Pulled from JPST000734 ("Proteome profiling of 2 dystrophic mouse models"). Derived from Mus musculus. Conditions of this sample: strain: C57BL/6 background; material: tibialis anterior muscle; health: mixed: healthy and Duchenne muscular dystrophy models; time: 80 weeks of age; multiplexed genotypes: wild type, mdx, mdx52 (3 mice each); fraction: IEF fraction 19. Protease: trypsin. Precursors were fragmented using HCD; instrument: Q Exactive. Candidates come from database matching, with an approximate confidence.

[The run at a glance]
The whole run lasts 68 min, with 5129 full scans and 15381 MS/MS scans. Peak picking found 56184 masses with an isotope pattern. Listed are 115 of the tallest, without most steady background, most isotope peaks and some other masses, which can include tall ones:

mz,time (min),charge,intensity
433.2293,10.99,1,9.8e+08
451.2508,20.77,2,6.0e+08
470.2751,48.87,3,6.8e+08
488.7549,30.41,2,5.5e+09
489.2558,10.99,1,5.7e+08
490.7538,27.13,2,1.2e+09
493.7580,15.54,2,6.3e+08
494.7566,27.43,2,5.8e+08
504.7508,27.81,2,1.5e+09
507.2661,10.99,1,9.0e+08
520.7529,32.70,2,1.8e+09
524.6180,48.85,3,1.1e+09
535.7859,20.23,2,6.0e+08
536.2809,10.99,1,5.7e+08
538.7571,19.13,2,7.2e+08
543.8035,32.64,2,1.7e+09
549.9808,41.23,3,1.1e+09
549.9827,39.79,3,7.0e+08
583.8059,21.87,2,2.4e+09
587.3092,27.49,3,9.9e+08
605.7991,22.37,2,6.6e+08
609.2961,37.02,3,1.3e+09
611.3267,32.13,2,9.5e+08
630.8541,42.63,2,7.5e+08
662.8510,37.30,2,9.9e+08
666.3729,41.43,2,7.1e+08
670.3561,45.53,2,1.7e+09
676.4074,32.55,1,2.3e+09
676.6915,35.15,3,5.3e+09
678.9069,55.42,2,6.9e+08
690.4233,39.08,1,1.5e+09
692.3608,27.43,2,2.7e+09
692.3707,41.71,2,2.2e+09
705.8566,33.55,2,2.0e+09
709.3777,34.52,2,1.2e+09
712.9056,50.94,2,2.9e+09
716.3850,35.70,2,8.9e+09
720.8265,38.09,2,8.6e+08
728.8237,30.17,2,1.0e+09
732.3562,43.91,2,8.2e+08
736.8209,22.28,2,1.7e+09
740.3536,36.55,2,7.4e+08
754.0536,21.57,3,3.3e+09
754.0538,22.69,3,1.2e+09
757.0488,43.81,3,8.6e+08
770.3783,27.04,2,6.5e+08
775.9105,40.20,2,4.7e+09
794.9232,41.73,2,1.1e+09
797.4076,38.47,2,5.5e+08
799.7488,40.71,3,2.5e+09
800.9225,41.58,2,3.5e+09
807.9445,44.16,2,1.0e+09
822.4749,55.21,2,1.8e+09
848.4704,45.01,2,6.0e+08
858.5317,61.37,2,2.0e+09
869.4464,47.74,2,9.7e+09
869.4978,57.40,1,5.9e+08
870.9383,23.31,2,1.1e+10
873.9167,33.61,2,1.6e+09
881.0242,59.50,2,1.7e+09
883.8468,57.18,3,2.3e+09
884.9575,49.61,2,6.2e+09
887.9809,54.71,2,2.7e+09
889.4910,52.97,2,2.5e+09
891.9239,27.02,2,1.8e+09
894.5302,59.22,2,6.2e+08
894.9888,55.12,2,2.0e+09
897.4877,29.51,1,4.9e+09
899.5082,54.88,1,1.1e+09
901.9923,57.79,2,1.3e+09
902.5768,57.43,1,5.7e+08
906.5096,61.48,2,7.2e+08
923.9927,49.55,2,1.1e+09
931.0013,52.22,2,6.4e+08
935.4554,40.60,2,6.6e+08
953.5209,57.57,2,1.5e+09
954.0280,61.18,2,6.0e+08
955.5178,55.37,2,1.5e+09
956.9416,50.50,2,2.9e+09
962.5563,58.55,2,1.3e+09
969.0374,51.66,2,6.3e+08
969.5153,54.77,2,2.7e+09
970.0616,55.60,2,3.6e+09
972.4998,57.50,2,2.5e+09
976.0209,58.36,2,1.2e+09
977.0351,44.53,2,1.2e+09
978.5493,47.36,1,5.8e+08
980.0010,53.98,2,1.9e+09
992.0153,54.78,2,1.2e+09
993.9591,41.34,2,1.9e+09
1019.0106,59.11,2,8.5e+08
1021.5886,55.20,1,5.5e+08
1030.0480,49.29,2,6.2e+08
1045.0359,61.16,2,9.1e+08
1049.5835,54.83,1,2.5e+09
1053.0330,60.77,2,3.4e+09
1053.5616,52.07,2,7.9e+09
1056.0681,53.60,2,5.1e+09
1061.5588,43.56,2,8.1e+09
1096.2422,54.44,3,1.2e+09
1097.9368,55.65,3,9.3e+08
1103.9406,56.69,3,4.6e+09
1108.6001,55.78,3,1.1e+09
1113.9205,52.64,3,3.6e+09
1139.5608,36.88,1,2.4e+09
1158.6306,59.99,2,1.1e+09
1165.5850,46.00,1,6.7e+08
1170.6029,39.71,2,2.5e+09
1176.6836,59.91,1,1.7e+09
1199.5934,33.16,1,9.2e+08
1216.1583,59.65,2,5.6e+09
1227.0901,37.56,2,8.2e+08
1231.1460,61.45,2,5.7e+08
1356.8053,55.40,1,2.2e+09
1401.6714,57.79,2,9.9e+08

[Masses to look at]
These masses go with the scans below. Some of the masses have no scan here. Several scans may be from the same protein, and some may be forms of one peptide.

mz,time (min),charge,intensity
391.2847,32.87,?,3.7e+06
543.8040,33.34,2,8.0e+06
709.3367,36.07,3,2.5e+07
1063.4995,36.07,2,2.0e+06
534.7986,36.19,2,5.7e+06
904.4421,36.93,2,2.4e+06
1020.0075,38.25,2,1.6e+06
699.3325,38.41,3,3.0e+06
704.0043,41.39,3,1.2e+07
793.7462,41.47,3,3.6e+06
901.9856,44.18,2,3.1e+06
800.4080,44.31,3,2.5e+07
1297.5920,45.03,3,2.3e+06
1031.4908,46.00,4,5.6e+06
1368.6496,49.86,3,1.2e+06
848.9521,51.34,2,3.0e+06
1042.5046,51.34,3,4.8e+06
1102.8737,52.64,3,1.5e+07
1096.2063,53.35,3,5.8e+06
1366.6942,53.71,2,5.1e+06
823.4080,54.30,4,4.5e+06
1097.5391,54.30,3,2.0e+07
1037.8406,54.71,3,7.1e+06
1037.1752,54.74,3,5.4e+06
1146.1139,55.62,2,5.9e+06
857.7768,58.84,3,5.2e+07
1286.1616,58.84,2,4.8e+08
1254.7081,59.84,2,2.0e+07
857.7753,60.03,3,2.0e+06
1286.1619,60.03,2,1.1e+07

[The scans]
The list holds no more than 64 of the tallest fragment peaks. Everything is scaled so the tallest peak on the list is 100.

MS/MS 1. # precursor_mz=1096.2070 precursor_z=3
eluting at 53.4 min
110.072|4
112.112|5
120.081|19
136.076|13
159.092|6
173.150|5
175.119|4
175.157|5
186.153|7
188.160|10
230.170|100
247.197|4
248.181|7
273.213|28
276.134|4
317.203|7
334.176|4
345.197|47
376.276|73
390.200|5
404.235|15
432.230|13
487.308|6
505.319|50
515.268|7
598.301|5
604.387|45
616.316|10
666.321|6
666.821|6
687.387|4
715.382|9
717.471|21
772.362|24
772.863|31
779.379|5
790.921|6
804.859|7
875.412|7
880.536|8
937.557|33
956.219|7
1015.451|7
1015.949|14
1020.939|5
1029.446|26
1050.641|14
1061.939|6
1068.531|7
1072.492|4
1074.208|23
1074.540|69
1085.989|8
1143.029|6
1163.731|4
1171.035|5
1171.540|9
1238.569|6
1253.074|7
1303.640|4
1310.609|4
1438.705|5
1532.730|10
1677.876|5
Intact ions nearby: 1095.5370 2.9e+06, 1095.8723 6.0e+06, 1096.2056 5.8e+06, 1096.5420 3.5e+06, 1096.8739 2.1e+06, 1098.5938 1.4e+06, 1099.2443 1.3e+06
Assigned peaks:
* 136.076 = immonium Y
* 159.092 = immonium W
* 230.170 = intact tag
* 317.203 = a1
* 334.176 = internal IGY
* 345.197 = b1
* 376.276 = y1
* 404.235 = a2
* 432.230 = b2
* 487.308 = y2-H2O
* 505.319 = y2
* 604.387 = y3
* 717.471 = y4
* 880.536 = y5
* 937.557 = y6
* 1050.641 = y7
* 1163.731 = y8
* 1303.640 = y21-NH3^2+
Possible peptides:
1. (+229.16)-DSMTVC(+57.02)WNRPDSDGGSEIIGYIVEK(+229.16) - 90%
Source protein: Titin (Ttn, A2ASS6)

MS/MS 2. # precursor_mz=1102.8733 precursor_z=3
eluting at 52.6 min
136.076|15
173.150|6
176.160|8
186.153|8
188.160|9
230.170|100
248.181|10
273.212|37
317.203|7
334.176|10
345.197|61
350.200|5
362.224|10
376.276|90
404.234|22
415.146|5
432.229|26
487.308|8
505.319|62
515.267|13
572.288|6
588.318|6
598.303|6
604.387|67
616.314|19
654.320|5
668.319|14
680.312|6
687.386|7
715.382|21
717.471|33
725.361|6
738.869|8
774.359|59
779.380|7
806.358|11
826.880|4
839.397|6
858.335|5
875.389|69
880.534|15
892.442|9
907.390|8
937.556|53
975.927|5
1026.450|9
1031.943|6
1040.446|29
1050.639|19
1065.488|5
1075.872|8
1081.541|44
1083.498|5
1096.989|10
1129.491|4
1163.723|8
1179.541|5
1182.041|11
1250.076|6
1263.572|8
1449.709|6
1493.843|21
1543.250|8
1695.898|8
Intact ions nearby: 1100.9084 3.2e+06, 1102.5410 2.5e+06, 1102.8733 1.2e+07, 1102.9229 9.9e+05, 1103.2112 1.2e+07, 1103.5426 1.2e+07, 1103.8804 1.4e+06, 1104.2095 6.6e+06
Relative to scan 1, this peptide measures about 20.00 Da heavier. Shared peaks include that scan's y1, y2, y3, y4, y5, y6, y7 and y8.
Assigned peaks:
* 136.076 = immonium Y
* 230.170 = intact tag
* 317.203 = a1
* 334.176 = internal IGY
* 345.197 = b1
* 376.276 = y1
* 404.234 = a2
* 415.146 = internal PDSD
* 432.229 = b2
* 487.308 = y2-H2O
* 505.319 = y2
* 515.267 = b3-CH4SO
* 604.387 = y3
* 616.314 = b4-CH4SO
* 680.312 = b4
* 715.382 = b5-CH4SO
* 717.471 = y4
* 779.380 = b5
* 806.358 = b11^2+
* 880.534 = y5
* 907.390 = b13^2+
* 937.556 = y6
* 1050.639 = y7
* 1065.488 = b7-CH4SO
* 1081.541 = prec-CH4SO^3+
* 1129.491 = b7
* 1163.723 = y8
* 1493.843 = y12
* 1695.898 = y14
Possible peptides:
1. (+229.16)-DSM(+15.99)TVC(+57.02)W(+3.99)NRPDSDGGSEIIGYIVEK(+229.16) - 90%
Source protein: Titin (Ttn, A2ASS6)

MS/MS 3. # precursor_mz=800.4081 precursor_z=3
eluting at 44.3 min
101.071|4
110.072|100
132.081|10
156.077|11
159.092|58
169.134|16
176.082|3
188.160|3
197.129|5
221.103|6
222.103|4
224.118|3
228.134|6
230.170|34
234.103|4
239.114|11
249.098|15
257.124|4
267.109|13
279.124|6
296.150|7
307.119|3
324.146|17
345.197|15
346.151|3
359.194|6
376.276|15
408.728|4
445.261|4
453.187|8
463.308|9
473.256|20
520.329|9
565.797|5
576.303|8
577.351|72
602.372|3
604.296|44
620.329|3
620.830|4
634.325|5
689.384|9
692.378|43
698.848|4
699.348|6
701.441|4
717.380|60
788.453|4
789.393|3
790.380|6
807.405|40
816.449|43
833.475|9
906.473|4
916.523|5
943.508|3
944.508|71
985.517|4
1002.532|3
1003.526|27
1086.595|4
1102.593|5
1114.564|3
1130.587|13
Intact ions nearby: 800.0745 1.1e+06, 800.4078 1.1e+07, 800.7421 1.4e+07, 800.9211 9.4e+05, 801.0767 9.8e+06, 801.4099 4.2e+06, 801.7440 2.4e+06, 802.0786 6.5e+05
Assigned peaks:
* 101.071 = immonium Q
* 110.072 = immonium H
* 159.092 = immonium W
* 169.134 = internal PV-CO
* 197.129 = internal PV
* 228.134 = internal VQ
* 230.170 = intact tag
* 239.114 = internal HE-CO
* 249.098 = internal HE-H2O
* 267.109 = internal HE
* 296.150 = internal WH-CO
* 324.146 = internal WH
* 345.197 = b1
* 376.276 = y1
* 445.261 = a2
* 453.187 = internal WHE
* 463.308 = y2
* 473.256 = b2
* 520.329 = y3
* 576.303 = a3
* 577.351 = y4
* 604.296 = b3
* 634.325 = b8^2+
* 689.384 = a4
* 692.378 = y5
* 698.848 = b9^2+
* 699.348 = b9^2+ iso1
* 717.380 = b4
* 788.453 = a5
* 789.393 = y6-H2O
* 790.380 = y6-NH3
* 807.405 = y6
* 816.449 = b5
* 906.473 = y7
* 944.508 = b6
* 985.517 = y8-H2O
* 1003.526 = y8
* 1102.593 = a7
* 1114.564 = y9-H2O
* 1130.587 = b7
Possible peptides:
1. (+229.16)-DQMLVQWHEPVN(+0.98)DGGSK(+229.16) - 99%
Source protein: Titin (Ttn, A2ASS6)

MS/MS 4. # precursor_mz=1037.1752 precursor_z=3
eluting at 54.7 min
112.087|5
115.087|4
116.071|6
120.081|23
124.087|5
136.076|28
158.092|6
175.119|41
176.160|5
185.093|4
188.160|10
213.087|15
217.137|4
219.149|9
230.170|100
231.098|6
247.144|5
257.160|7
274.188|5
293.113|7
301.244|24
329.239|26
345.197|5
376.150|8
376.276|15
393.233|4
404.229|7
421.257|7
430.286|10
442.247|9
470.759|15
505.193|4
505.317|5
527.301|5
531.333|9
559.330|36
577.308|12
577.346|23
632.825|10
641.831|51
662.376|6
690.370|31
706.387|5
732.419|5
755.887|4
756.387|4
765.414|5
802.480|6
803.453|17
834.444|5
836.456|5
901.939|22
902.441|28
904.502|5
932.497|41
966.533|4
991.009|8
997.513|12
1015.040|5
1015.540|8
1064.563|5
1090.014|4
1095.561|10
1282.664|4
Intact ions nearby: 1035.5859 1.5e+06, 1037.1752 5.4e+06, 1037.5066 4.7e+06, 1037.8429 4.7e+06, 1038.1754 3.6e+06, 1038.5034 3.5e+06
Assigned peaks:
* 112.087 = immonium R-NH3
* 120.081 = immonium F
* 136.076 = immonium Y
* 158.092 = y1-NH3
* 175.119 = y1
* 185.093 = internal PD-CO
* 213.087 = internal PD
* 219.149 = internal VF-CO
* 230.170 = intact tag
* 231.098 = internal TE
* 247.144 = internal VF
* 257.160 = y2-NH3
* 274.188 = y2
* 293.113 = internal EY
* 301.244 = a1
* 329.239 = b1
* 376.150 = internal YPD
* 404.229 = y3-NH3
* 421.257 = y3
* 430.286 = b2
* 505.193 = internal EYPD
* 531.333 = a3
* 559.330 = b3
* 577.308 = y9^2+
* 577.346 = y5
* 632.825 = y10-H2O^2+
* 641.831 = y10^2+
* 662.376 = a4
* 690.370 = b4
* 706.387 = y6
* 755.887 = y12^2+
* 756.387 = y12^2+ iso1
* 803.453 = b5
* 834.444 = y7
* 901.939 = y14^2+
* 902.441 = y14^2+ iso1
* 904.502 = a6
* 932.497 = b6
* 997.513 = y8
* 1095.561 = b7
* 1282.664 = y10
Possible peptides:
1. (+229.16)-VTEMLEYPDYELDERYQEGVFVR - 99%
Source protein: Titin (Ttn, A2ASS6)

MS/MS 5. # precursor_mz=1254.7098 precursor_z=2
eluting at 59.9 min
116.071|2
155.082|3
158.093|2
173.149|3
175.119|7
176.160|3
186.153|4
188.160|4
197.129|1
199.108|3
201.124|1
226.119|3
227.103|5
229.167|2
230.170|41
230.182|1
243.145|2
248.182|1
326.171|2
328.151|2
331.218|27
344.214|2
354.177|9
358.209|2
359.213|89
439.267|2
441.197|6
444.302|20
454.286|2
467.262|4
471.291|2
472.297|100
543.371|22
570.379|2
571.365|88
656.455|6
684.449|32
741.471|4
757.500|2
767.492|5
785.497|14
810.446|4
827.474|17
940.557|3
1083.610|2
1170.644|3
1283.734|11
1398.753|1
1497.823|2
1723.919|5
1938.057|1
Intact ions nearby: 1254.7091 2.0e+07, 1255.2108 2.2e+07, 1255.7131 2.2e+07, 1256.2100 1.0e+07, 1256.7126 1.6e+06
Assigned peaks:
* 155.082 = internal PG
* 158.093 = y1-NH3
* 175.119 = y1
* 199.108 = internal TP
* 201.124 = internal LS
* 226.119 = internal PGA
* 227.103 = internal PE
* 230.170 = intact tag
* 326.171 = internal PEV
* 328.151 = internal TPE
* 331.218 = a1
* 354.177 = internal PGAQ
* 359.213 = b1
* 441.197 = internal PEVD
* 444.302 = a2
* 454.286 = b2-H2O
* 467.262 = internal PGAQI
* 472.297 = b2
* 543.371 = a3
* 571.365 = b3
* 656.455 = a4
* 684.449 = b4
* 757.500 = a5
* 767.492 = b5-H2O
* 785.497 = b5
* 810.446 = y8-NH3
* 827.474 = y8
* 940.557 = y9
* 1083.610 = y10
* 1170.644 = y11
* 1283.734 = y12
* 1398.753 = y13
* 1497.823 = y14
* 1723.919 = y16
* 1938.057 = y18
Possible peptides:
1. (+229.16)-ELVITPEVDLSE(+14.02)IPGAQISVR - 90%
Source protein: Titin (Ttn, A2ASS6)

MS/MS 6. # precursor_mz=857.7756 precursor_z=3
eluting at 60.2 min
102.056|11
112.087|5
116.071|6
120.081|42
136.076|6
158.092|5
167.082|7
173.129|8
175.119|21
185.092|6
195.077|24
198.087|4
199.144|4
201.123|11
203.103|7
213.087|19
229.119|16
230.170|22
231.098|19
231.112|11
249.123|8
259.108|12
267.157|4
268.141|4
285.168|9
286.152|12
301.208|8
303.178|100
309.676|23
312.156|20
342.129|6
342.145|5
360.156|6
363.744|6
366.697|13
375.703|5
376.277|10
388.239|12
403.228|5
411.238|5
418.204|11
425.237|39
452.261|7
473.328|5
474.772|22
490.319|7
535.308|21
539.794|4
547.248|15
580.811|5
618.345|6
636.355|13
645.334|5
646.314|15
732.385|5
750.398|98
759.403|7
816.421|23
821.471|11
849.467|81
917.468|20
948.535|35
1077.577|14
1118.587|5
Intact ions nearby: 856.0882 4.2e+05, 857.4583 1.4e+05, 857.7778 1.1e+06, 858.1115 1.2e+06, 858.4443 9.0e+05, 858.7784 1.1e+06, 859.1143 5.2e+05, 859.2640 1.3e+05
Assigned peaks:
* 102.056 = immonium E
* 112.087 = immonium R-NH3
* 120.081 = immonium F
* 158.092 = y1-NH3
* 173.129 = internal TV-CO
* 175.119 = y1
* 199.144 = internal VV
* 201.123 = internal TV
* 203.103 = internal ET-CO
* 213.087 = internal ET-H2O
* 229.119 = internal VE
* 230.170 = intact tag
* 231.098 = internal ET
* 231.112 = internal FT-H2O
* 249.123 = internal FT
* 285.168 = y2-H2O
* 286.152 = y2-NH3
* 301.208 = b1
* 303.178 = y2
* 388.239 = b2
* 418.204 = y3
* 535.308 = b3
* 547.248 = y4
* 618.345 = b4-H2O
* 636.355 = b4
* 646.314 = y5
* 732.385 = b5-H2O
* 750.398 = b5
* 759.403 = y6
* 816.421 = y7
* 821.471 = a6
* 849.467 = b6
* 917.468 = y8
* 948.535 = b7
* 1077.577 = b8
Possible peptides:
1. (+229.16)-ASFTNVVETEFTVTGLVEDQR - 99%
Source protein: Titin (Ttn, A2ASS6)

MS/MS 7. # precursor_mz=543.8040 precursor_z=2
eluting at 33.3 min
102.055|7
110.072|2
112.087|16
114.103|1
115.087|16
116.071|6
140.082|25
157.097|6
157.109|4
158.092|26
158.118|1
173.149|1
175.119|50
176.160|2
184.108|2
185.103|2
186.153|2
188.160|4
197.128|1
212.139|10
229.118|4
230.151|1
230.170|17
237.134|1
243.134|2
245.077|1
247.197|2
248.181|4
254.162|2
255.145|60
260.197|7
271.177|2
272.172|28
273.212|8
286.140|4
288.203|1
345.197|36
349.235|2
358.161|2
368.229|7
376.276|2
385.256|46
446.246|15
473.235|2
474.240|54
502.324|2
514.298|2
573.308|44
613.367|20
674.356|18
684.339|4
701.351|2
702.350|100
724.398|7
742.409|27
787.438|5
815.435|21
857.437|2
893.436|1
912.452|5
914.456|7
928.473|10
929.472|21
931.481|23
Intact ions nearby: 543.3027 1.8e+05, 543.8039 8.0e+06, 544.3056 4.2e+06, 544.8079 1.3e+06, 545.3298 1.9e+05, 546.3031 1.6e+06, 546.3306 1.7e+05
Assigned peaks:
* 102.055 = immonium E
* 112.087 = immonium R-NH3
* 157.109 = y1-H2O
* 158.092 = y1-NH3
* 175.119 = y1
* 229.118 = internal EV
* 230.170 = intact tag
* 243.134 = internal EL
* 254.162 = y2-H2O
* 255.145 = y2-NH3
* 272.172 = y2
* 345.197 = b1
* 358.161 = internal EVE
* 368.229 = y3-NH3
* 385.256 = y3
* 446.246 = a2
* 474.240 = b2
* 514.298 = y4
* 573.308 = b3
* 613.367 = y5
* 674.356 = a4
* 684.339 = b4-H2O
* 702.350 = b4
* 724.398 = y6-H2O
* 742.409 = y6
* 787.438 = a5
* 815.435 = b5
Possible peptides:
1. (+229.16)-DEVELPR - 99%
Source protein: Titin (Ttn, A2ASS6)

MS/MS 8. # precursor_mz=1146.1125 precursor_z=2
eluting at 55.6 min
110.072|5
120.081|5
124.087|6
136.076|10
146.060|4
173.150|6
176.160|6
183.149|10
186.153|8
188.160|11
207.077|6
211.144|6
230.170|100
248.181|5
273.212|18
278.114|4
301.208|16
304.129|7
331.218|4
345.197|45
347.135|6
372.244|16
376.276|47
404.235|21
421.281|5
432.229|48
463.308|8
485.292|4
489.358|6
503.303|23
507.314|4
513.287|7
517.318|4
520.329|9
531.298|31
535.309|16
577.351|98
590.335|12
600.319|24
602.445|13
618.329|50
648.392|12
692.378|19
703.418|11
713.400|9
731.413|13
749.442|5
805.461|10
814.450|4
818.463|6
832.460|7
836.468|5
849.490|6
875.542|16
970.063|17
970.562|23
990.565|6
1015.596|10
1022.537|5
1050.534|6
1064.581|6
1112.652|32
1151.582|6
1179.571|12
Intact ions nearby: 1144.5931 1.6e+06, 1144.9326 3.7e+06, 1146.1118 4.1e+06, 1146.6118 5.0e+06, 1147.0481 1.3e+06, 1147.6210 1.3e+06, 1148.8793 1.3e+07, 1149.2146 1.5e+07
Assigned peaks:
* 183.149 = internal PL-CO
* 211.144 = internal PL
* 230.170 = intact tag
* 345.197 = b1
* 376.276 = y1
* 404.235 = a2
* 421.281 = internal PPLL
* 432.229 = b2
* 463.308 = y2
* 503.303 = a3
* 513.287 = b3-H2O
* 520.329 = y3
* 531.298 = b3
* 577.351 = y4
* 590.335 = a4
* 600.319 = b4-H2O
* 618.329 = b4
* 692.378 = y5
* 703.418 = a5
* 713.400 = b5-H2O
* 731.413 = b5
* 805.461 = y6
* 814.450 = b6-H2O
* 832.460 = b6
* 1015.596 = y8
* 1022.537 = a7
* 1050.534 = b7
* 1112.652 = y9
* 1151.582 = a8
* 1179.571 = b8
Possible peptides:
1. (+229.16)-DSVSITW(+31.99)EPPLLDGGSK(+229.16) - 90%
Source protein: Titin (Ttn, A2ASS6)

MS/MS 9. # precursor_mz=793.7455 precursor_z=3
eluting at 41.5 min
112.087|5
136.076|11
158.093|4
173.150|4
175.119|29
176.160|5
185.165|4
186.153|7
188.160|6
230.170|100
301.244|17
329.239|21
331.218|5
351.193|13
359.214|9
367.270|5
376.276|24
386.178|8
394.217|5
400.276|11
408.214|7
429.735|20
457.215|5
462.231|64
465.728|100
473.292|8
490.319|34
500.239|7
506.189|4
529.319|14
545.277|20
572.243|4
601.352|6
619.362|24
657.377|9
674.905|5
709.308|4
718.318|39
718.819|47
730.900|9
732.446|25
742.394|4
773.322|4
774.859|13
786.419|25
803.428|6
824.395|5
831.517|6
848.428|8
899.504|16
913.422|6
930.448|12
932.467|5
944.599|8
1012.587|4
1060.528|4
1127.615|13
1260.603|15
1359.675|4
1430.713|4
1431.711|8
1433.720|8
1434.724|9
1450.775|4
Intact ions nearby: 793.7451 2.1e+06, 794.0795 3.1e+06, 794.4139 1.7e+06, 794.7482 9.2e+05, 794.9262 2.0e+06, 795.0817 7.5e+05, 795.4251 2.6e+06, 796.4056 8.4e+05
Assigned peaks:
* 112.087 = immonium R-NH3
* 136.076 = immonium Y
* 230.170 = intact tag
* 331.218 = a1
* 351.193 = b4^2+
* 359.214 = b1
* 376.276 = y1
* 386.178 = internal DRN
* 408.214 = b5^2+
* 457.215 = b6-NH3^2+
* 465.728 = b6^2+
* 473.292 = y2-NH3
* 490.319 = y2
* 500.239 = b7^2+
* 545.277 = b3
* 601.352 = y3-H2O
* 619.362 = y3
* 709.308 = b11-H2O^2+
* 718.318 = b11^2+
* 718.819 = b11^2+ iso1
* 732.446 = y4
* 774.859 = b12^2+
* 824.395 = b13^2+
* 831.517 = y5
* 913.422 = b6-NH3
* 930.448 = b6
* 944.599 = y6
Possible peptides:
1. (+229.16)-EADRNDS(-18.01)GTYDLVLENK(+229.16) - 70%
2. (+229.16)-EADRNDSGTYD(-18.01)LVLENK(+229.16) - 15%
3. none of these - 15%
Source protein: Titin (Ttn, A2ASS6)

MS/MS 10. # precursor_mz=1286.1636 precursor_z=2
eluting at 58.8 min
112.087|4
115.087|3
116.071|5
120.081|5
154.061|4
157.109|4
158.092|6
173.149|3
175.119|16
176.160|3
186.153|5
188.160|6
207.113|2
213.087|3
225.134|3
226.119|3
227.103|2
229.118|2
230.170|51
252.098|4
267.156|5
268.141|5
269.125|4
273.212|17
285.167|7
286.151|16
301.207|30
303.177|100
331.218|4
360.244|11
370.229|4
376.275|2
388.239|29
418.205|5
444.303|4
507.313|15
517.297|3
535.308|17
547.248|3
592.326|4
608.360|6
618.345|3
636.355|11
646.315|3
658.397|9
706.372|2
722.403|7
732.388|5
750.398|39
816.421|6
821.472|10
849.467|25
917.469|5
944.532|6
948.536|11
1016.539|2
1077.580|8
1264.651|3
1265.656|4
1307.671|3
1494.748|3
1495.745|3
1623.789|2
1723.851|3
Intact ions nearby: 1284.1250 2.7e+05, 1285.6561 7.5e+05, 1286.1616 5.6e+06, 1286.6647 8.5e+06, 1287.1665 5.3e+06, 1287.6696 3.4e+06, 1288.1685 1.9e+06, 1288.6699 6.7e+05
Same neutral mass as scan 6, at another charge. Recurring here: scan 6's b8, y1, y2, y3, y4, y5, y7 and y8.
Assigned peaks:
* 112.087 = immonium R-NH3
* 120.081 = immonium F
* 157.109 = y1-H2O
* 158.092 = y1-NH3
* 175.119 = y1
* 229.118 = internal VE
* 230.170 = intact tag
* 273.212 = a1
* 285.167 = y2-H2O
* 286.151 = y2-NH3
* 301.207 = b1
* 303.177 = y2
* 360.244 = a2
* 370.229 = b2-H2O
* 388.239 = b2
* 418.205 = y3
* 507.313 = a3
* 517.297 = b3-H2O
* 535.308 = b3
* 547.248 = y4
* 608.360 = a4
* 618.345 = b4-H2O
* 636.355 = b4
* 646.315 = y5
* 722.403 = a5
* 732.388 = b5-H2O
* 750.398 = b5
* 816.421 = y7
* 821.472 = a6
* 849.467 = b6
* 917.469 = y8
* 948.536 = b7
* 1016.539 = y9
* 1077.580 = b8
* 1264.651 = y11
* 1265.656 = y11 iso1
* 1307.671 = b10
* 1494.748 = y13
* 1495.745 = y13 iso1
* 1623.789 = y14
Possible peptides:
1. (+229.16)-ASFTNVVETEFTVTGLVEDQR - 99%
Source protein: Titin (Ttn, A2ASS6)

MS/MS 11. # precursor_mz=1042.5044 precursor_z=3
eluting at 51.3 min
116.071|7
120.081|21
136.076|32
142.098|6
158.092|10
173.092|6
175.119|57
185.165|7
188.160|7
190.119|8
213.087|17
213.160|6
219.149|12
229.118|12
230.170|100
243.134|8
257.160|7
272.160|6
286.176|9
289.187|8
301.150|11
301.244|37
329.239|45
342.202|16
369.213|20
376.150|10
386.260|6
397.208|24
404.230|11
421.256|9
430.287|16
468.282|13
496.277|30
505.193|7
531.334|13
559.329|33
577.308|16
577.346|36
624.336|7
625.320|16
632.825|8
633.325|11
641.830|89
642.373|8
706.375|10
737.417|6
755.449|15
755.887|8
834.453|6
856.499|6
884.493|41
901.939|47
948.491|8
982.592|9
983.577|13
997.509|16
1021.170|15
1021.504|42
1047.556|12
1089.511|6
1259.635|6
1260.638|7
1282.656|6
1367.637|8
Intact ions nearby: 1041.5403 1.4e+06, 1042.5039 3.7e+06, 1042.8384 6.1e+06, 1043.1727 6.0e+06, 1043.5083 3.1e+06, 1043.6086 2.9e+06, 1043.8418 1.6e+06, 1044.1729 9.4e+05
Against scan 4, this peptide measures about 15.99 Da heavier. Shared peaks include that scan's y5, y7, y8, y9^2+, y10, y10^2+, y12^2+ and y14^2+. Moved by the same mass: that scan's b6 to 948.491.
Assigned peaks:
* 120.081 = immonium F
* 136.076 = immonium Y
* 158.092 = y1-NH3
* 175.119 = y1
* 213.087 = internal PD
* 229.118 = internal LD
* 230.170 = intact tag
* 243.134 = internal LE
* 257.160 = y2-NH3
* 301.244 = a1
* 329.239 = b1
* 376.150 = internal YPD
* 404.230 = y3-NH3
* 421.256 = y3
* 430.287 = b2
* 505.193 = internal EYPD
* 531.334 = a3
* 559.329 = b3
* 577.308 = y9^2+
* 577.346 = y5
* 632.825 = y10-H2O^2+
* 633.325 = y10-H2O^2+ iso1
* 641.830 = y10^2+
* 755.449 = b5-CH4SO
* 755.887 = y12^2+
* 834.453 = y7
* 884.493 = b6-CH4SO
* 901.939 = y14^2+
* 948.491 = b6
* 997.509 = y8
* 1021.170 = prec-CH4SO^3+
* 1021.504 = prec-CH4SO^3+ iso1
* 1047.556 = b7-CH4SO
* 1089.511 = y17^2+
* 1259.635 = b9-CH4SO
* 1260.638 = b9-CH4SO iso1
* 1282.656 = y10
Possible peptides:
1. (+229.16)-VTEM(+15.99)LEYPDYELDERYQEGVFVR - 99%
Source protein: Titin (Ttn, A2ASS6)

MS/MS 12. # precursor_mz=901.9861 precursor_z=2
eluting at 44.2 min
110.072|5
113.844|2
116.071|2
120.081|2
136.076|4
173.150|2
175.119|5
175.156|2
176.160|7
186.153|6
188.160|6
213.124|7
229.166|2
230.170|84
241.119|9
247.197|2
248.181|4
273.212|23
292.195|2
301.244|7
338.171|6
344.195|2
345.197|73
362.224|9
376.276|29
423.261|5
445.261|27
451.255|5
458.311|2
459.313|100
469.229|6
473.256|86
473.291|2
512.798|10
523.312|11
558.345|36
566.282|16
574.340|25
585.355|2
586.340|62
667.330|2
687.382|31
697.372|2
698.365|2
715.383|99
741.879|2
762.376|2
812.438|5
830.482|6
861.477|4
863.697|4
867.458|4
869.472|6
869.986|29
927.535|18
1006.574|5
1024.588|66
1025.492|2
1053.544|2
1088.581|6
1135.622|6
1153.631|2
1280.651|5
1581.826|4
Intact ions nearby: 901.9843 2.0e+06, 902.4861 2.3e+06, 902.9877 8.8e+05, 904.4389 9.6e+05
Assigned peaks:
* 213.124 = internal PE(+14.02)-CO
* 230.170 = intact tag
* 241.119 = internal PE(+14.02)
* 338.171 = internal PPE(+14.02)
* 345.197 = b1
* 376.276 = y1
* 445.261 = a2
* 451.255 = internal PPE(+14.02)I
* 459.313 = y2-CH4SO
* 469.229 = internal PE(+14.02)ID
* 473.256 = b2
* 523.312 = y2
* 558.345 = a3
* 566.282 = internal PPE(+14.02)ID
* 574.340 = y3-CH4SO
* 586.340 = b3
* 697.372 = b4-H2O
* 715.383 = b4
* 812.438 = b5
* 830.482 = y5-CH4SO
* 869.986 = prec-CH4SO^2+
* 927.535 = y6-CH4SO
* 1024.588 = y7-CH4SO
* 1088.581 = y7
* 1153.631 = y8-CH4SO
* 1280.651 = b9
Possible peptides:
1. (+229.16)-DQLEPPE(+14.02)IDM(+15.99)K(+229.16) - 70%
2. (+229.16)-DQLEPPEID(+14.02)M(+15.99)K(+229.16) - 20%
3. none of these - 10%
Source protein: Titin (Ttn, A2ASS6)

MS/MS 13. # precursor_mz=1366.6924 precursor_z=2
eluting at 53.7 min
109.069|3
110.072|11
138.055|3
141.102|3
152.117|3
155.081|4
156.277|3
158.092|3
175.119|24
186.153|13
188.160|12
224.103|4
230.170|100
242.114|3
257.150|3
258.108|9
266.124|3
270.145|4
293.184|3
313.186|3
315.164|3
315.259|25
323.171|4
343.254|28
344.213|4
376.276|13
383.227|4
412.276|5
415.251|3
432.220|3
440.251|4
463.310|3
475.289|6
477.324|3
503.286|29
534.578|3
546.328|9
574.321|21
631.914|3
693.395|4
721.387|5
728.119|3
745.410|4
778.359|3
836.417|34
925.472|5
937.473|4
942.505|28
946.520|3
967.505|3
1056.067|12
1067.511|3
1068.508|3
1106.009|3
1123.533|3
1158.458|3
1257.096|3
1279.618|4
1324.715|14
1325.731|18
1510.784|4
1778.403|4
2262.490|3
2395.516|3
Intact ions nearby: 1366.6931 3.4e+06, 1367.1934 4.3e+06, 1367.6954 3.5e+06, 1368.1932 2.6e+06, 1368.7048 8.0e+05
Assigned peaks:
* 155.081 = internal PG
* 158.092 = y1-NH3
* 175.119 = y1
* 224.103 = internal PGS-H2O
* 230.170 = intact tag
* 242.114 = internal PGS
* 258.108 = internal QE
* 270.145 = internal PAT
* 315.259 = a1
* 343.254 = b1
* 383.227 = internal PATI
* 432.220 = y3
* 440.251 = internal PGSVV
* 475.289 = a2
* 503.286 = b2
* 546.328 = a3
* 574.321 = b3
* 693.395 = a4
* 721.387 = b4
* 836.417 = b5
* 925.472 = y9-NH3
* 937.473 = b6
* 942.505 = y9
* 1123.533 = b8
* 1279.618 = b10
* 1324.715 = y13
* 1510.784 = y15
Possible peptides:
1. (+229.16)-IC(+57.02)AFN(+0.98)TEGVGEPATIPGSVVAQER - 99%
Source protein: Titin (Ttn, A2ASS6)

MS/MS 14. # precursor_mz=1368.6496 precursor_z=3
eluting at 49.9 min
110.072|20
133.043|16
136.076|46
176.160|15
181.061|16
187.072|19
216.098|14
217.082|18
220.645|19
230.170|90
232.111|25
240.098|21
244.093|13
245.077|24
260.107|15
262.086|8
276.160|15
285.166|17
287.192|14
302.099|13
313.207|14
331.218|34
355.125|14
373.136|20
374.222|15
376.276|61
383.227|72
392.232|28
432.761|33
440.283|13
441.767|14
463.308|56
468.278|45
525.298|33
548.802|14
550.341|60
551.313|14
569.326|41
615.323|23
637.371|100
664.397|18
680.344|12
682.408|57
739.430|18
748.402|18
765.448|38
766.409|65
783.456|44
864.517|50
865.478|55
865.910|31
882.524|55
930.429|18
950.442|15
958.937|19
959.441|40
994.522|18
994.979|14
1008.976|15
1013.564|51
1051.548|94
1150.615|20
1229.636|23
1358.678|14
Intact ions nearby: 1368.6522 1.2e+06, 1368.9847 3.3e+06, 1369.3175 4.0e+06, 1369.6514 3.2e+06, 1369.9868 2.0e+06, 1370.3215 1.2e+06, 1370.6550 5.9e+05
Assigned peaks:
* 110.072 = immonium H
* 133.043 = immonium C(cam)
* 136.076 = immonium Y
* 187.072 = internal EG
* 216.098 = internal TN
* 217.082 = internal TD
* 230.170 = intact tag
* 232.111 = internal C(+57.02)V-CO
* 244.093 = internal NE
* 245.077 = internal DE
* 260.107 = internal C(+57.02)V
* 262.086 = internal TC(+57.02)
* 276.160 = b3-H2O^2+
* 285.166 = b3^2+
* 302.099 = internal DEG
* 331.218 = b1
* 355.125 = internal DEQ-H2O
* 373.136 = internal DEQ
* 376.276 = y1
* 383.227 = b5-H2O^2+
* 392.232 = b5^2+
* 432.761 = b6-H2O^2+
* 440.283 = a2
* 441.767 = b6^2+
* 463.308 = y2
* 468.278 = b2
* 548.802 = b8-H2O^2+
* 550.341 = y3
* 551.313 = b3-H2O
* 569.326 = b3
* 615.323 = b9^2+
* 637.371 = y4
* 664.397 = b4-H2O
* 682.408 = b4
* 748.402 = y5-H2O
* 765.448 = b5-H2O
* 766.409 = y5
* 783.456 = b5
* 864.517 = b6-H2O
* 865.478 = y6
* 865.910 = b13^2+
* 882.524 = b6
* 930.429 = b14^2+
* 958.937 = b15^2+
* 959.441 = b15^2+ iso1
* 994.522 = y7
* 1013.564 = b7
* 1051.548 = y8
* 1150.615 = y9
* 1229.636 = b9
* 1358.678 = b10
Possible peptides:
1. (+229.16)-THTLTVMTDEQEDEGVYTC(+57.02)VATNEVGEVESSSK(+229.16) - 99%
Source protein: Titin (Ttn, A2ASS6)

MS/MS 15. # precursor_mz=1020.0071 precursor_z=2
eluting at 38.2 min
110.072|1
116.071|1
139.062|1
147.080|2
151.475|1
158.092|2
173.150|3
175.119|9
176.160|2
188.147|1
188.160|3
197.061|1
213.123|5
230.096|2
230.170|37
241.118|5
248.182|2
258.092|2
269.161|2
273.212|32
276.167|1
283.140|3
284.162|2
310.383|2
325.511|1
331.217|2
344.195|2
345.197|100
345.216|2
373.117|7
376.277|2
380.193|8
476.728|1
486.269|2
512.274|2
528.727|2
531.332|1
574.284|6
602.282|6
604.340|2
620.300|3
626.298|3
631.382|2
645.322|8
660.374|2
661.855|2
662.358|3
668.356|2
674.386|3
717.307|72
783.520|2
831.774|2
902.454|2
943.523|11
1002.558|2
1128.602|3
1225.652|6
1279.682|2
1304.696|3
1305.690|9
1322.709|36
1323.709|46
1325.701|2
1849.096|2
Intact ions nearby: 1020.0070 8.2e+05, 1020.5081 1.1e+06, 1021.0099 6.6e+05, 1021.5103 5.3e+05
Assigned peaks:
* 158.092 = y1-NH3
* 175.119 = y1
* 213.123 = internal PE(+14.02)-CO
* 230.096 = internal PC(+57.02)-CO
* 230.170 = intact tag
* 241.118 = internal PE(+14.02)
* 258.092 = internal PC(+57.02)
* 276.167 = y2
* 283.140 = internal PGQ
* 345.197 = b1
* 373.117 = internal PC(+57.02)D
* 380.193 = internal PPGQ
* 486.269 = y4-NH3
* 574.284 = a3
* 602.282 = b3
* 604.340 = y5
* 620.300 = internal PPGQPE(+14.02)
* 661.855 = y12^2+
* 662.358 = y12^2+ iso1
* 717.307 = b4
* 943.523 = y8
* 1128.602 = y10
* 1225.652 = y11
* 1304.696 = y12-H2O
* 1305.690 = y12-NH3
* 1322.709 = y12
* 1323.709 = y12 iso1
Possible peptides:
1. (+229.16)-DPC(+57.02)DPPGQPE(+14.02)VTNITR - 85%
2. none of these - 15%
Source protein: Titin (Ttn, A2ASS6)

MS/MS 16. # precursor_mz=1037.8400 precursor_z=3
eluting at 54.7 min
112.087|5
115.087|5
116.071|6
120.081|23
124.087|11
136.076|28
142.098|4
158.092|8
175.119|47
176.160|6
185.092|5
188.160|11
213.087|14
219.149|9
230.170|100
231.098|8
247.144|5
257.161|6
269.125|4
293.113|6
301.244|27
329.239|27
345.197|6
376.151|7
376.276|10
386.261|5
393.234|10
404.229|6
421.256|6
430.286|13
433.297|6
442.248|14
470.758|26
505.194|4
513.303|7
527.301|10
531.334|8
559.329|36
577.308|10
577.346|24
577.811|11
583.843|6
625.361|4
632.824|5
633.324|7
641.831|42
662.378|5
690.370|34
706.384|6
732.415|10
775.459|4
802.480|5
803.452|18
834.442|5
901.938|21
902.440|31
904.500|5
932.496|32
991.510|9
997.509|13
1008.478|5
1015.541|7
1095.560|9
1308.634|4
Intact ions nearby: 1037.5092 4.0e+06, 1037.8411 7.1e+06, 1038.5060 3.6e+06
Assigned peaks:
* 112.087 = immonium R-NH3
* 120.081 = immonium F
* 136.076 = immonium Y
* 158.092 = y1-NH3
* 175.119 = y1
* 185.092 = internal PD-CO
* 213.087 = internal PD
* 219.149 = internal VF-CO
* 230.170 = intact tag
* 231.098 = internal TE
* 247.144 = internal VF
* 257.161 = y2-NH3
* 293.113 = internal EY
* 301.244 = a1
* 329.239 = b1
* 376.151 = internal YPD
* 404.229 = y3-NH3
* 421.256 = y3
* 430.286 = b2
* 505.194 = internal EYPD
* 531.334 = a3
* 559.329 = b3
* 577.308 = y9^2+
* 577.346 = y5
* 577.811 = y9^2+ iso1
* 632.824 = y10-H2O^2+
* 633.324 = y10-H2O^2+ iso1
* 641.831 = y10^2+
* 662.378 = a4
* 690.370 = b4
* 706.384 = y6
* 775.459 = a5
* 803.452 = b5
* 834.442 = y7
* 901.938 = y14^2+
* 902.440 = y14^2+ iso1
* 904.500 = a6
* 932.496 = b6
* 997.509 = y8
* 1095.560 = b7
Possible peptides:
1. (+229.16)-VTEMLEYPDYELDERYQEGVFVR isolated at M+2 - 99%
Source protein: Titin (Ttn, A2ASS6)

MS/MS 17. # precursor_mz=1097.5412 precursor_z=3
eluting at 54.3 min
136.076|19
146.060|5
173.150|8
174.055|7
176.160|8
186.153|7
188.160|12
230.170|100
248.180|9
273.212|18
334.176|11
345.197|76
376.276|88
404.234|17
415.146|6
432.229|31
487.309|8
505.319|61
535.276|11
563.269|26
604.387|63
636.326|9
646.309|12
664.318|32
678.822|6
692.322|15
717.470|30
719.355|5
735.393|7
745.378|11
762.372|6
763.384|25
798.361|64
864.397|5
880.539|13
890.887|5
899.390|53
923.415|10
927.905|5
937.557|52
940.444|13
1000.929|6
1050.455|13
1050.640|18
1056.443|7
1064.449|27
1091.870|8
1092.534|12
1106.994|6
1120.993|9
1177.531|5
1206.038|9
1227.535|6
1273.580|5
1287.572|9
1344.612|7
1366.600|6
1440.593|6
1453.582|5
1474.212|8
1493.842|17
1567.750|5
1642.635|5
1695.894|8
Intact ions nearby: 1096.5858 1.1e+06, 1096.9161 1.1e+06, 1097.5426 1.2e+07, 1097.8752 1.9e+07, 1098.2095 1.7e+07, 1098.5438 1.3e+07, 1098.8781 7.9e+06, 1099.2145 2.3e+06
Against scan 1, this peptide measures about 4.00 Da heavier. The peaks in common include that scan's b2, y1, y2, y3, y4, y5, y6 and y7.
Assigned peaks:
* 136.076 = immonium Y
* 230.170 = intact tag
* 334.176 = internal IGY
* 345.197 = b1
* 376.276 = y1
* 404.234 = a2
* 415.146 = internal PDSD
* 432.229 = b2
* 487.309 = y2-H2O
* 505.319 = y2
* 535.276 = a3
* 563.269 = b3
* 604.387 = y3
* 636.326 = a4
* 646.309 = b4-H2O
* 664.318 = b4
* 692.322 = b9^2+
* 717.470 = y4
* 735.393 = a5
* 745.378 = b5-H2O
* 763.384 = b5
* 798.361 = b11^2+
* 880.539 = y5
* 899.390 = b13^2+
* 923.415 = b6
* 927.905 = b14^2+
* 937.557 = y6
* 1050.640 = y7
* 1064.449 = b17^2+
* 1091.870 = prec-NH3^3+
* 1120.993 = b18^2+
* 1177.531 = b19^2+
* 1206.038 = b20^2+
* 1227.535 = b8
* 1287.572 = b21^2+
* 1366.600 = b9-NH3
* 1493.842 = y12
* 1695.894 = y14
Possible peptides:
1. (+229.16)-DSMTVC(+57.02)W(+3.99)NRPDSDGGSEIIGYIVEK(+229.16) - 85%
2. none of these - 15%
Source protein: Titin (Ttn, A2ASS6)

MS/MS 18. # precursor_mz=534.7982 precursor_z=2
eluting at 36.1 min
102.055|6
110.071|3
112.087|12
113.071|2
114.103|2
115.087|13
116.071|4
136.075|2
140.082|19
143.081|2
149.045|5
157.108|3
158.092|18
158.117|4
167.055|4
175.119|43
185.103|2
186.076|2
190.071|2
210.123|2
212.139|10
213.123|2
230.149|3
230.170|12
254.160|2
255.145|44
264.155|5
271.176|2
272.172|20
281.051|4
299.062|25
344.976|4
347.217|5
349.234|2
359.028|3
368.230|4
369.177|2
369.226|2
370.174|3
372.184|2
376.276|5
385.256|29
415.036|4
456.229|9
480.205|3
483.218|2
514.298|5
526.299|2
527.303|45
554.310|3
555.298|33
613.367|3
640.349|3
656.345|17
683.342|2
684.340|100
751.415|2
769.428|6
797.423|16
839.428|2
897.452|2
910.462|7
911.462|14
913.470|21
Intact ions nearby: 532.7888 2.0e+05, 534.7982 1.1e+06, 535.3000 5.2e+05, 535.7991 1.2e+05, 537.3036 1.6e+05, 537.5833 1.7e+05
Compared with scan 7, this peptide measures about 18.01 Da lighter. Shared peaks include that scan's y1, y2, y3, y4 and y5. Moved by the same mass: scan 7's b2 to 456.229, b3 to 555.298, b4 to 684.340, b5 to 797.423.
Assigned peaks:
* 102.055 = immonium E
* 112.087 = immonium R-NH3
* 157.108 = y1-H2O
* 158.092 = y1-NH3
* 175.119 = y1
* 230.170 = intact tag
* 254.160 = y2-H2O
* 255.145 = y2-NH3
* 272.172 = y2
* 368.230 = y3-NH3
* 385.256 = y3
* 456.229 = b2
* 514.298 = y4
* 527.303 = a3
* 555.298 = b3
* 613.367 = y5
* 656.345 = a4
* 684.340 = b4
* 769.428 = a5
* 797.423 = b5
Possible peptides:
1. (+229.16)-D(-18.01)EVELPR - 75%
2. (+229.16)-DE(-18.01)VELPR - 15%
Source protein: Titin (Ttn, A2ASS6)

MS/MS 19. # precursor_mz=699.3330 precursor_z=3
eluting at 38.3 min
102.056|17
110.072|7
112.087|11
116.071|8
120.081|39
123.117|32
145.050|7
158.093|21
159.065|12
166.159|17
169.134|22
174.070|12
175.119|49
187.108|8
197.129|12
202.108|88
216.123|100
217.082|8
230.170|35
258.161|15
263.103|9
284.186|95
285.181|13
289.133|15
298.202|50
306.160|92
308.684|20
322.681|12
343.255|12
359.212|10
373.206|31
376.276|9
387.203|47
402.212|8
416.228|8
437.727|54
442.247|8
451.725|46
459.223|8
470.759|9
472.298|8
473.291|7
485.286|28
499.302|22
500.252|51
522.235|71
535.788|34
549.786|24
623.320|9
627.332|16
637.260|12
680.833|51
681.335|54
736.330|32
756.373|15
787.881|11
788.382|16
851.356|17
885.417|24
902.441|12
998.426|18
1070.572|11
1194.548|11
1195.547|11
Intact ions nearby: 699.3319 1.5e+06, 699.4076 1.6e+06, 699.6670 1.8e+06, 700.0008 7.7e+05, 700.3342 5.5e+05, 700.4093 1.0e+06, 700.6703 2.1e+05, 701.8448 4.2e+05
Assigned peaks:
* 102.056 = immonium E
* 112.087 = immonium R-NH3
* 120.081 = immonium F
* 158.093 = y1-NH3
* 169.134 = internal PV-CO
* 175.119 = y1
* 197.129 = internal PV
* 217.082 = internal SE
* 230.170 = intact tag
* 258.161 = b2^2+
* 263.103 = internal FD
* 289.133 = y2-NH3
* 306.160 = y2
* 322.681 = b3^2+
* 359.212 = b1
* 387.203 = b4^2+
* 451.725 = b5^2+
* 459.223 = internal PVFD
* 500.252 = b6^2+
* 522.235 = y4
* 549.786 = b7^2+
* 623.320 = b8^2+
* 627.332 = b3-NH3
* 637.260 = y5
* 680.833 = b9^2+
* 681.335 = b9^2+ iso1
* 736.330 = y6
* 756.373 = b4-NH3
* 787.881 = b11^2+
* 788.382 = b11^2+ iso1
* 851.356 = y7
* 885.417 = b5-NH3
* 902.441 = b5
* 998.426 = y8
* 1194.548 = y10
* 1195.547 = y10 iso1
Possible peptides:
1. (+229.16)-EREEEPVFDVDSEMR - 99%
Source protein: Titin (Ttn, A2ASS6)

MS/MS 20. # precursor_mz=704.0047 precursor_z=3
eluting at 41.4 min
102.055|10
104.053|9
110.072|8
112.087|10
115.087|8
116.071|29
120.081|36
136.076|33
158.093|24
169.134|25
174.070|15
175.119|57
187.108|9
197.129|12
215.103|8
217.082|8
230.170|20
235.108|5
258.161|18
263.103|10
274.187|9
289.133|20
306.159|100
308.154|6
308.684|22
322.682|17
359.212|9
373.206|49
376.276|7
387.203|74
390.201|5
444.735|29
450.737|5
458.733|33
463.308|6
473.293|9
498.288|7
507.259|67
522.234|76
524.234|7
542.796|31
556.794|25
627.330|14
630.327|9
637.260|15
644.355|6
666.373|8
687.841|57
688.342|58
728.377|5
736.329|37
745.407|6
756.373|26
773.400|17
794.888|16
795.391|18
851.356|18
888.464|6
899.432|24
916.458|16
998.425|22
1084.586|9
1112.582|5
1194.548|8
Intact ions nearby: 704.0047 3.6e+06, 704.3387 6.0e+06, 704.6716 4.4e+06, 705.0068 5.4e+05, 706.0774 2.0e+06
Compared with scan 19, the neutral mass is about 14.02 Da heavier. Shared peaks include scan 19's y1, y2, y4, y5, y6, y7, y8 and y10. Moved by the same mass, divided by the ion's charge: scan 19's b5 to 916.458, b5^2+ to 458.733, b6^2+ to 507.259, b7^2+ to 556.794, b8^2+ to 630.327.
Assigned peaks:
* 102.055 = immonium E
* 104.053 = immonium M
* 112.087 = immonium R-NH3
* 120.081 = immonium F
* 158.093 = y1-NH3
* 169.134 = internal PV-CO
* 175.119 = y1
* 187.108 = internal DV-CO
* 197.129 = internal PV
* 215.103 = internal DV
* 217.082 = internal SE
* 230.170 = intact tag
* 235.108 = internal FD-CO
* 258.161 = b2^2+
* 263.103 = internal FD
* 289.133 = y2-NH3
* 306.159 = y2
* 322.682 = b3^2+
* 359.212 = b1
* 387.203 = b4^2+
* 458.733 = b5^2+
* 498.288 = b2-NH3
* 507.259 = b6^2+
* 522.234 = y4
* 556.794 = b7^2+
* 627.330 = b3-NH3
* 630.327 = b8^2+
* 637.260 = y5
* 644.355 = b3
* 687.841 = b9^2+
* 688.342 = b9^2+ iso1
* 736.329 = y6
* 745.407 = a4
* 756.373 = b4-NH3
* 773.400 = b4
* 794.888 = b11^2+
* 795.391 = b11^2+ iso1
* 851.356 = y7
* 888.464 = a5
* 899.432 = b5-NH3
* 916.458 = b5
* 998.425 = y8
* 1084.586 = a7
* 1112.582 = b7
* 1194.548 = y10
Possible peptides:
1. (+229.16)-EREEE(+14.02)PVFDVDSEMR - 90%
Source protein: Titin (Ttn, A2ASS6)

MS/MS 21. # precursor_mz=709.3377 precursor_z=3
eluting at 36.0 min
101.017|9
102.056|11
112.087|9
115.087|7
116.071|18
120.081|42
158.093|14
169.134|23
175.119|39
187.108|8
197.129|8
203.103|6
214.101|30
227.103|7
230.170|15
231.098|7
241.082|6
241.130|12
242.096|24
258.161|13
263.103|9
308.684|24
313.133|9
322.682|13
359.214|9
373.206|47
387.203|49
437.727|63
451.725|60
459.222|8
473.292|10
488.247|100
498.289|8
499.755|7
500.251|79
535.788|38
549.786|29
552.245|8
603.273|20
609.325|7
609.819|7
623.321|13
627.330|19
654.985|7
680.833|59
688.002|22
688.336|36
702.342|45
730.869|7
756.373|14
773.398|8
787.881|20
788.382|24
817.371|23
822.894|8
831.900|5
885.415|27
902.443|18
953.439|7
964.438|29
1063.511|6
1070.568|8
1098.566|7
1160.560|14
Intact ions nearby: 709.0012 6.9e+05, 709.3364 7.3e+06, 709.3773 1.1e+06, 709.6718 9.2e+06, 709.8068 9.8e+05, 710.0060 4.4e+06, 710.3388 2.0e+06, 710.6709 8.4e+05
Relative to scan 20, the neutral mass is about 16.00 Da heavier. Shared peaks include scan 20's b1, b2^2+, b3^2+, b4, b4^2+ and y1.
Assigned peaks:
* 102.056 = immonium E
* 112.087 = immonium R-NH3
* 120.081 = immonium F
* 158.093 = y1-NH3
* 169.134 = internal PV-CO
* 175.119 = y1
* 197.129 = internal PV
* 203.103 = internal SE(+14.02)-CO
* 227.103 = internal EP
* 230.170 = intact tag
* 231.098 = internal SE(+14.02)
* 258.161 = b2^2+
* 263.103 = internal FD
* 322.682 = b3^2+
* 359.214 = b1
* 387.203 = b4^2+
* 451.725 = b5^2+
* 459.222 = internal PVFD
* 488.247 = y4-CH4SO
* 498.289 = b2-NH3
* 500.251 = b6^2+
* 549.786 = b7^2+
* 552.245 = y4
* 603.273 = y5-CH4SO
* 623.321 = b8^2+
* 627.330 = b3-NH3
* 680.833 = b9^2+
* 688.002 = prec-CH4SO^3+
* 688.336 = prec-CH4SO^3+ iso1
* 702.342 = y6-CH4SO
* 756.373 = b4-NH3
* 773.398 = b4
* 787.881 = b11^2+
* 788.382 = b11^2+ iso1
* 817.371 = y7-CH4SO
* 885.415 = b5-NH3
* 902.443 = b5
* 964.438 = y8-CH4SO
* 1063.511 = y9-CH4SO
* 1070.568 = a7
* 1098.566 = b7
* 1160.560 = y10-CH4SO
Possible peptides:
1. (+229.16)-EREEEPVFDVDSE(+14.02)M(+15.99)R - 85%
2. none of these - 15%
Source protein: Titin (Ttn, A2ASS6)

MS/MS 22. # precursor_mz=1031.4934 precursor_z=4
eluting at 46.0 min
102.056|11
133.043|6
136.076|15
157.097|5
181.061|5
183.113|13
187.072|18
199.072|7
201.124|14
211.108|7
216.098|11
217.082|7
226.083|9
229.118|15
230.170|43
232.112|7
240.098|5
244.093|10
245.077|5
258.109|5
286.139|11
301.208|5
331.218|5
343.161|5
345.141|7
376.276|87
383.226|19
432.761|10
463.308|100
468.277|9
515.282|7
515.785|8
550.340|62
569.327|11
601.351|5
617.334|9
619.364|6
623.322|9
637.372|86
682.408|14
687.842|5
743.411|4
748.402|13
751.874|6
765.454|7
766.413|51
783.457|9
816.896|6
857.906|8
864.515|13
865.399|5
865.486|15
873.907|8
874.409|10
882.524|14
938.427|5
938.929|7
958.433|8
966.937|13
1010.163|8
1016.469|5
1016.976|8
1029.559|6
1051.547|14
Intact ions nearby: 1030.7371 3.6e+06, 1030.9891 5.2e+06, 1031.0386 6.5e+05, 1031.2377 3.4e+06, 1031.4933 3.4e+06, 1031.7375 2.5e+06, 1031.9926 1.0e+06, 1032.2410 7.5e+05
Assigned peaks:
* 102.056 = immonium E
* 133.043 = immonium C(cam)
* 136.076 = immonium Y
* 157.097 = internal GV
* 183.113 = internal TV-H2O
* 187.072 = internal EG
* 199.072 = internal TD-H2O
* 201.124 = internal TV
* 211.108 = internal EV-H2O
* 216.098 = internal TN
* 217.082 = internal TD
* 226.083 = internal NE-H2O
* 229.118 = internal EV
* 230.170 = intact tag
* 240.098 = internal EQ-H2O
* 244.093 = internal NE
* 245.077 = internal DE
* 258.109 = internal EQ
* 286.139 = internal EGV
* 331.218 = b1
* 343.161 = internal NEV
* 345.141 = internal TNE
* 376.276 = y1
* 383.226 = b5-H2O^2+
* 432.761 = b6-H2O^2+
* 463.308 = y2
* 468.277 = b2
* 515.282 = b7^2+
* 515.785 = b7^2+ iso1
* 550.340 = y3
* 569.327 = b3
* 619.364 = y4-H2O
* 623.322 = b9^2+
* 637.372 = y4
* 682.408 = b4
* 687.842 = b10^2+
* 748.402 = y5-H2O
* 751.874 = b11^2+
* 766.413 = y5
* 783.457 = b5
* 864.515 = b6-H2O
* 865.399 = b13-NH3^2+
* 865.486 = y6
* 873.907 = b13^2+
* 874.409 = b13^2+ iso1
* 882.524 = b6
* 938.427 = b14^2+
* 938.929 = b14^2+ iso1
* 958.433 = b15-NH3^2+
* 966.937 = b15^2+
* 1016.469 = b16^2+
* 1016.976 = b16^2+ iso1
* 1029.559 = b7
* 1051.547 = y8
Possible peptides:
1. (+229.16)-THTLTVM(+15.99)TDEQEDEGVYTC(+57.02)VATNEVGEVESSSK(+229.16) isolated at M+3 - 95%
Source protein: Titin (Ttn, A2ASS6)

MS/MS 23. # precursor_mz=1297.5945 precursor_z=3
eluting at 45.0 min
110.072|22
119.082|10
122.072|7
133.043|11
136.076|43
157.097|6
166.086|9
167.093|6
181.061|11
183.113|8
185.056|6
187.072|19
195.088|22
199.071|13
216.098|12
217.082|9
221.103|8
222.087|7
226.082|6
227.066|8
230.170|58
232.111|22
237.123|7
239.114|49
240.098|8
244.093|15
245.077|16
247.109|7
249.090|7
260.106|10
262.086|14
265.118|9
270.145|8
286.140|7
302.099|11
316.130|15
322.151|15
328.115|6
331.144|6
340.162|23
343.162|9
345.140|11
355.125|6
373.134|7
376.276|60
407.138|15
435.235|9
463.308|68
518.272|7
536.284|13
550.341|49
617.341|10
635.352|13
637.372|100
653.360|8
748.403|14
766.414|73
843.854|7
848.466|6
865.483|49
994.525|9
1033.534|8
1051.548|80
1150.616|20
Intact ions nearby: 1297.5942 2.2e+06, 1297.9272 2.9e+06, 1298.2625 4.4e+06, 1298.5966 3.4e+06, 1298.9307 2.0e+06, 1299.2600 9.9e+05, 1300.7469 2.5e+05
Against scan 14, the neutral mass is about 213.17 Da lighter. Shared peaks include scan 14's y2, y3, y4, y5, y6, y7, y8 and y9.
Assigned peaks:
* 110.072 = immonium H
* 133.043 = immonium C(cam)
* 136.076 = immonium Y
* 157.097 = internal GV
* 187.072 = internal EG
* 199.071 = internal TD-H2O
* 216.098 = internal TN
* 217.082 = internal TD
* 221.103 = b2-H2O
* 226.082 = internal NE-H2O
* 227.066 = internal DE-H2O
* 230.170 = intact tag
* 232.111 = internal C(+57.02)V-CO
* 237.123 = internal YT-CO
* 239.114 = b2
* 244.093 = internal NE
* 245.077 = internal DE
* 247.109 = internal YT-H2O
* 249.090 = internal M(+15.99)T
* 260.106 = internal C(+57.02)V
* 262.086 = internal TC(+57.02)
* 265.118 = internal YT
* 286.140 = internal EGV
* 302.099 = internal DEG
* 322.151 = b3-H2O
* 331.144 = internal C(+57.02)VA
* 340.162 = b3
* 343.162 = internal NEV
* 345.140 = internal TNE
* 355.125 = internal DEQ-H2O
* 373.134 = internal DEQ
* 376.276 = y1
* 435.235 = b4-H2O
* 463.308 = y2
* 536.284 = b5-H2O
* 550.341 = y3
* 635.352 = b6-H2O
* 637.372 = y4
* 653.360 = b6
* 748.403 = y5-H2O
* 766.414 = y5
* 865.483 = y6
* 994.525 = y7
* 1033.534 = y8-H2O
* 1051.548 = y8
* 1150.616 = y9
Possible peptides:
1. THTLTVM(+15.99)TDEQEDEGVYTC(+57.02)VATNEVGEVESSSK(+229.16) - 90%
Source protein: Titin (Ttn, A2ASS6)

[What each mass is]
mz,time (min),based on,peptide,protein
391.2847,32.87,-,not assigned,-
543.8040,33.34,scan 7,(+229.16)-DEVELPR,Ttn
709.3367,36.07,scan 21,(+229.16)-EREEEPVFDVDSE(+14.02)M(+15.99)R,Ttn
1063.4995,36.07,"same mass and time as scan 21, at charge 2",(+229.16)-EREEEPVFDVDSE(+14.02)M(+15.99)R,Ttn
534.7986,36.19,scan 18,(+229.16)-D(-18.01)EVELPR (site uncertain),Ttn
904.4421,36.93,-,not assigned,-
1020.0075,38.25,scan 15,(+229.16)-DPC(+57.02)DPPGQPE(+14.02)VTNITR,Ttn
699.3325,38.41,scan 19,(+229.16)-EREEEPVFDVDSEMR,Ttn
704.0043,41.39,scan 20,(+229.16)-EREEE(+14.02)PVFDVDSEMR,Ttn
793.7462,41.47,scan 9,(+229.16)-EADRNDS(-18.01)GTYDLVLENK(+229.16) (site uncertain),Ttn
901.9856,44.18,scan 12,(+229.16)-DQLEPPE(+14.02)IDM(+15.99)K(+229.16) (site uncertain),Ttn
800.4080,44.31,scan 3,(+229.16)-DQMLVQWHEPVN(+0.98)DGGSK(+229.16),Ttn
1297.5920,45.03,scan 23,THTLTVM(+15.99)TDEQEDEGVYTC(+57.02)VATNEVGEVESSSK(+229.16),Ttn
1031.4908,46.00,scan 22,(+229.16)-THTLTVM(+15.99)TDEQEDEGVYTC(+57.02)VATNEVGEVESSSK(+229.16) isolated at M+3,Ttn
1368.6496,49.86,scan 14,(+229.16)-THTLTVMTDEQEDEGVYTC(+57.02)VATNEVGEVESSSK(+229.16),Ttn
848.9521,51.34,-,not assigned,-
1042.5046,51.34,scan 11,(+229.16)-VTEM(+15.99)LEYPDYELDERYQEGVFVR,Ttn
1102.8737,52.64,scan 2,(+229.16)-DSM(+15.99)TVC(+57.02)W(+3.99)NRPDSDGGSEIIGYIVEK(+229.16),Ttn
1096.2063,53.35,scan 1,(+229.16)-DSMTVC(+57.02)WNRPDSDGGSEIIGYIVEK(+229.16),Ttn
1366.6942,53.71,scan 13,(+229.16)-IC(+57.02)AFN(+0.98)TEGVGEPATIPGSVVAQER,Ttn
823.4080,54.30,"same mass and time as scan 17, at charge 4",(+229.16)-DSMTVC(+57.02)W(+3.99)NRPDSDGGSEIIGYIVEK(+229.16),Ttn
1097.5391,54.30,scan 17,(+229.16)-DSMTVC(+57.02)W(+3.99)NRPDSDGGSEIIGYIVEK(+229.16),Ttn
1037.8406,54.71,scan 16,(+229.16)-VTEMLEYPDYELDERYQEGVFVR isolated at M+2,Ttn
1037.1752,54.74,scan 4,(+229.16)-VTEMLEYPDYELDERYQEGVFVR,Ttn
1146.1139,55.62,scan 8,(+229.16)-DSVSITW(+31.99)EPPLLDGGSK(+229.16),Ttn
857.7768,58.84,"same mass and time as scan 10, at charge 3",(+229.16)-ASFTNVVETEFTVTGLVEDQR,Ttn
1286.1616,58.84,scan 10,(+229.16)-ASFTNVVETEFTVTGLVEDQR,Ttn
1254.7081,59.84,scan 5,(+229.16)-ELVITPEVDLSE(+14.02)IPGAQISVR,Ttn
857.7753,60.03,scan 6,(+229.16)-ASFTNVVETEFTVTGLVEDQR,Ttn
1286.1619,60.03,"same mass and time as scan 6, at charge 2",(+229.16)-ASFTNVVETEFTVTGLVEDQR,Ttn

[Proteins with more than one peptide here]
- Scans 1, 2, 3, 4, 5, 6, 7, 8, 9, 10, 11, 12, 13, 14, 15, 16, 17, 18, 19, 20, 21, 22 and 23: 13 peptides of Titin (Ttn, A2ASS6). These scans cover residues 24837-24853, 25407-25413, 25622-25646, 26308-26324, 26441-26461, 26867-26890, 27472-27487, 27968-27982, 28258-28268, 29345-29365, 31916-31938, 31985-32001 and 32376-32408 of its 35213 residues.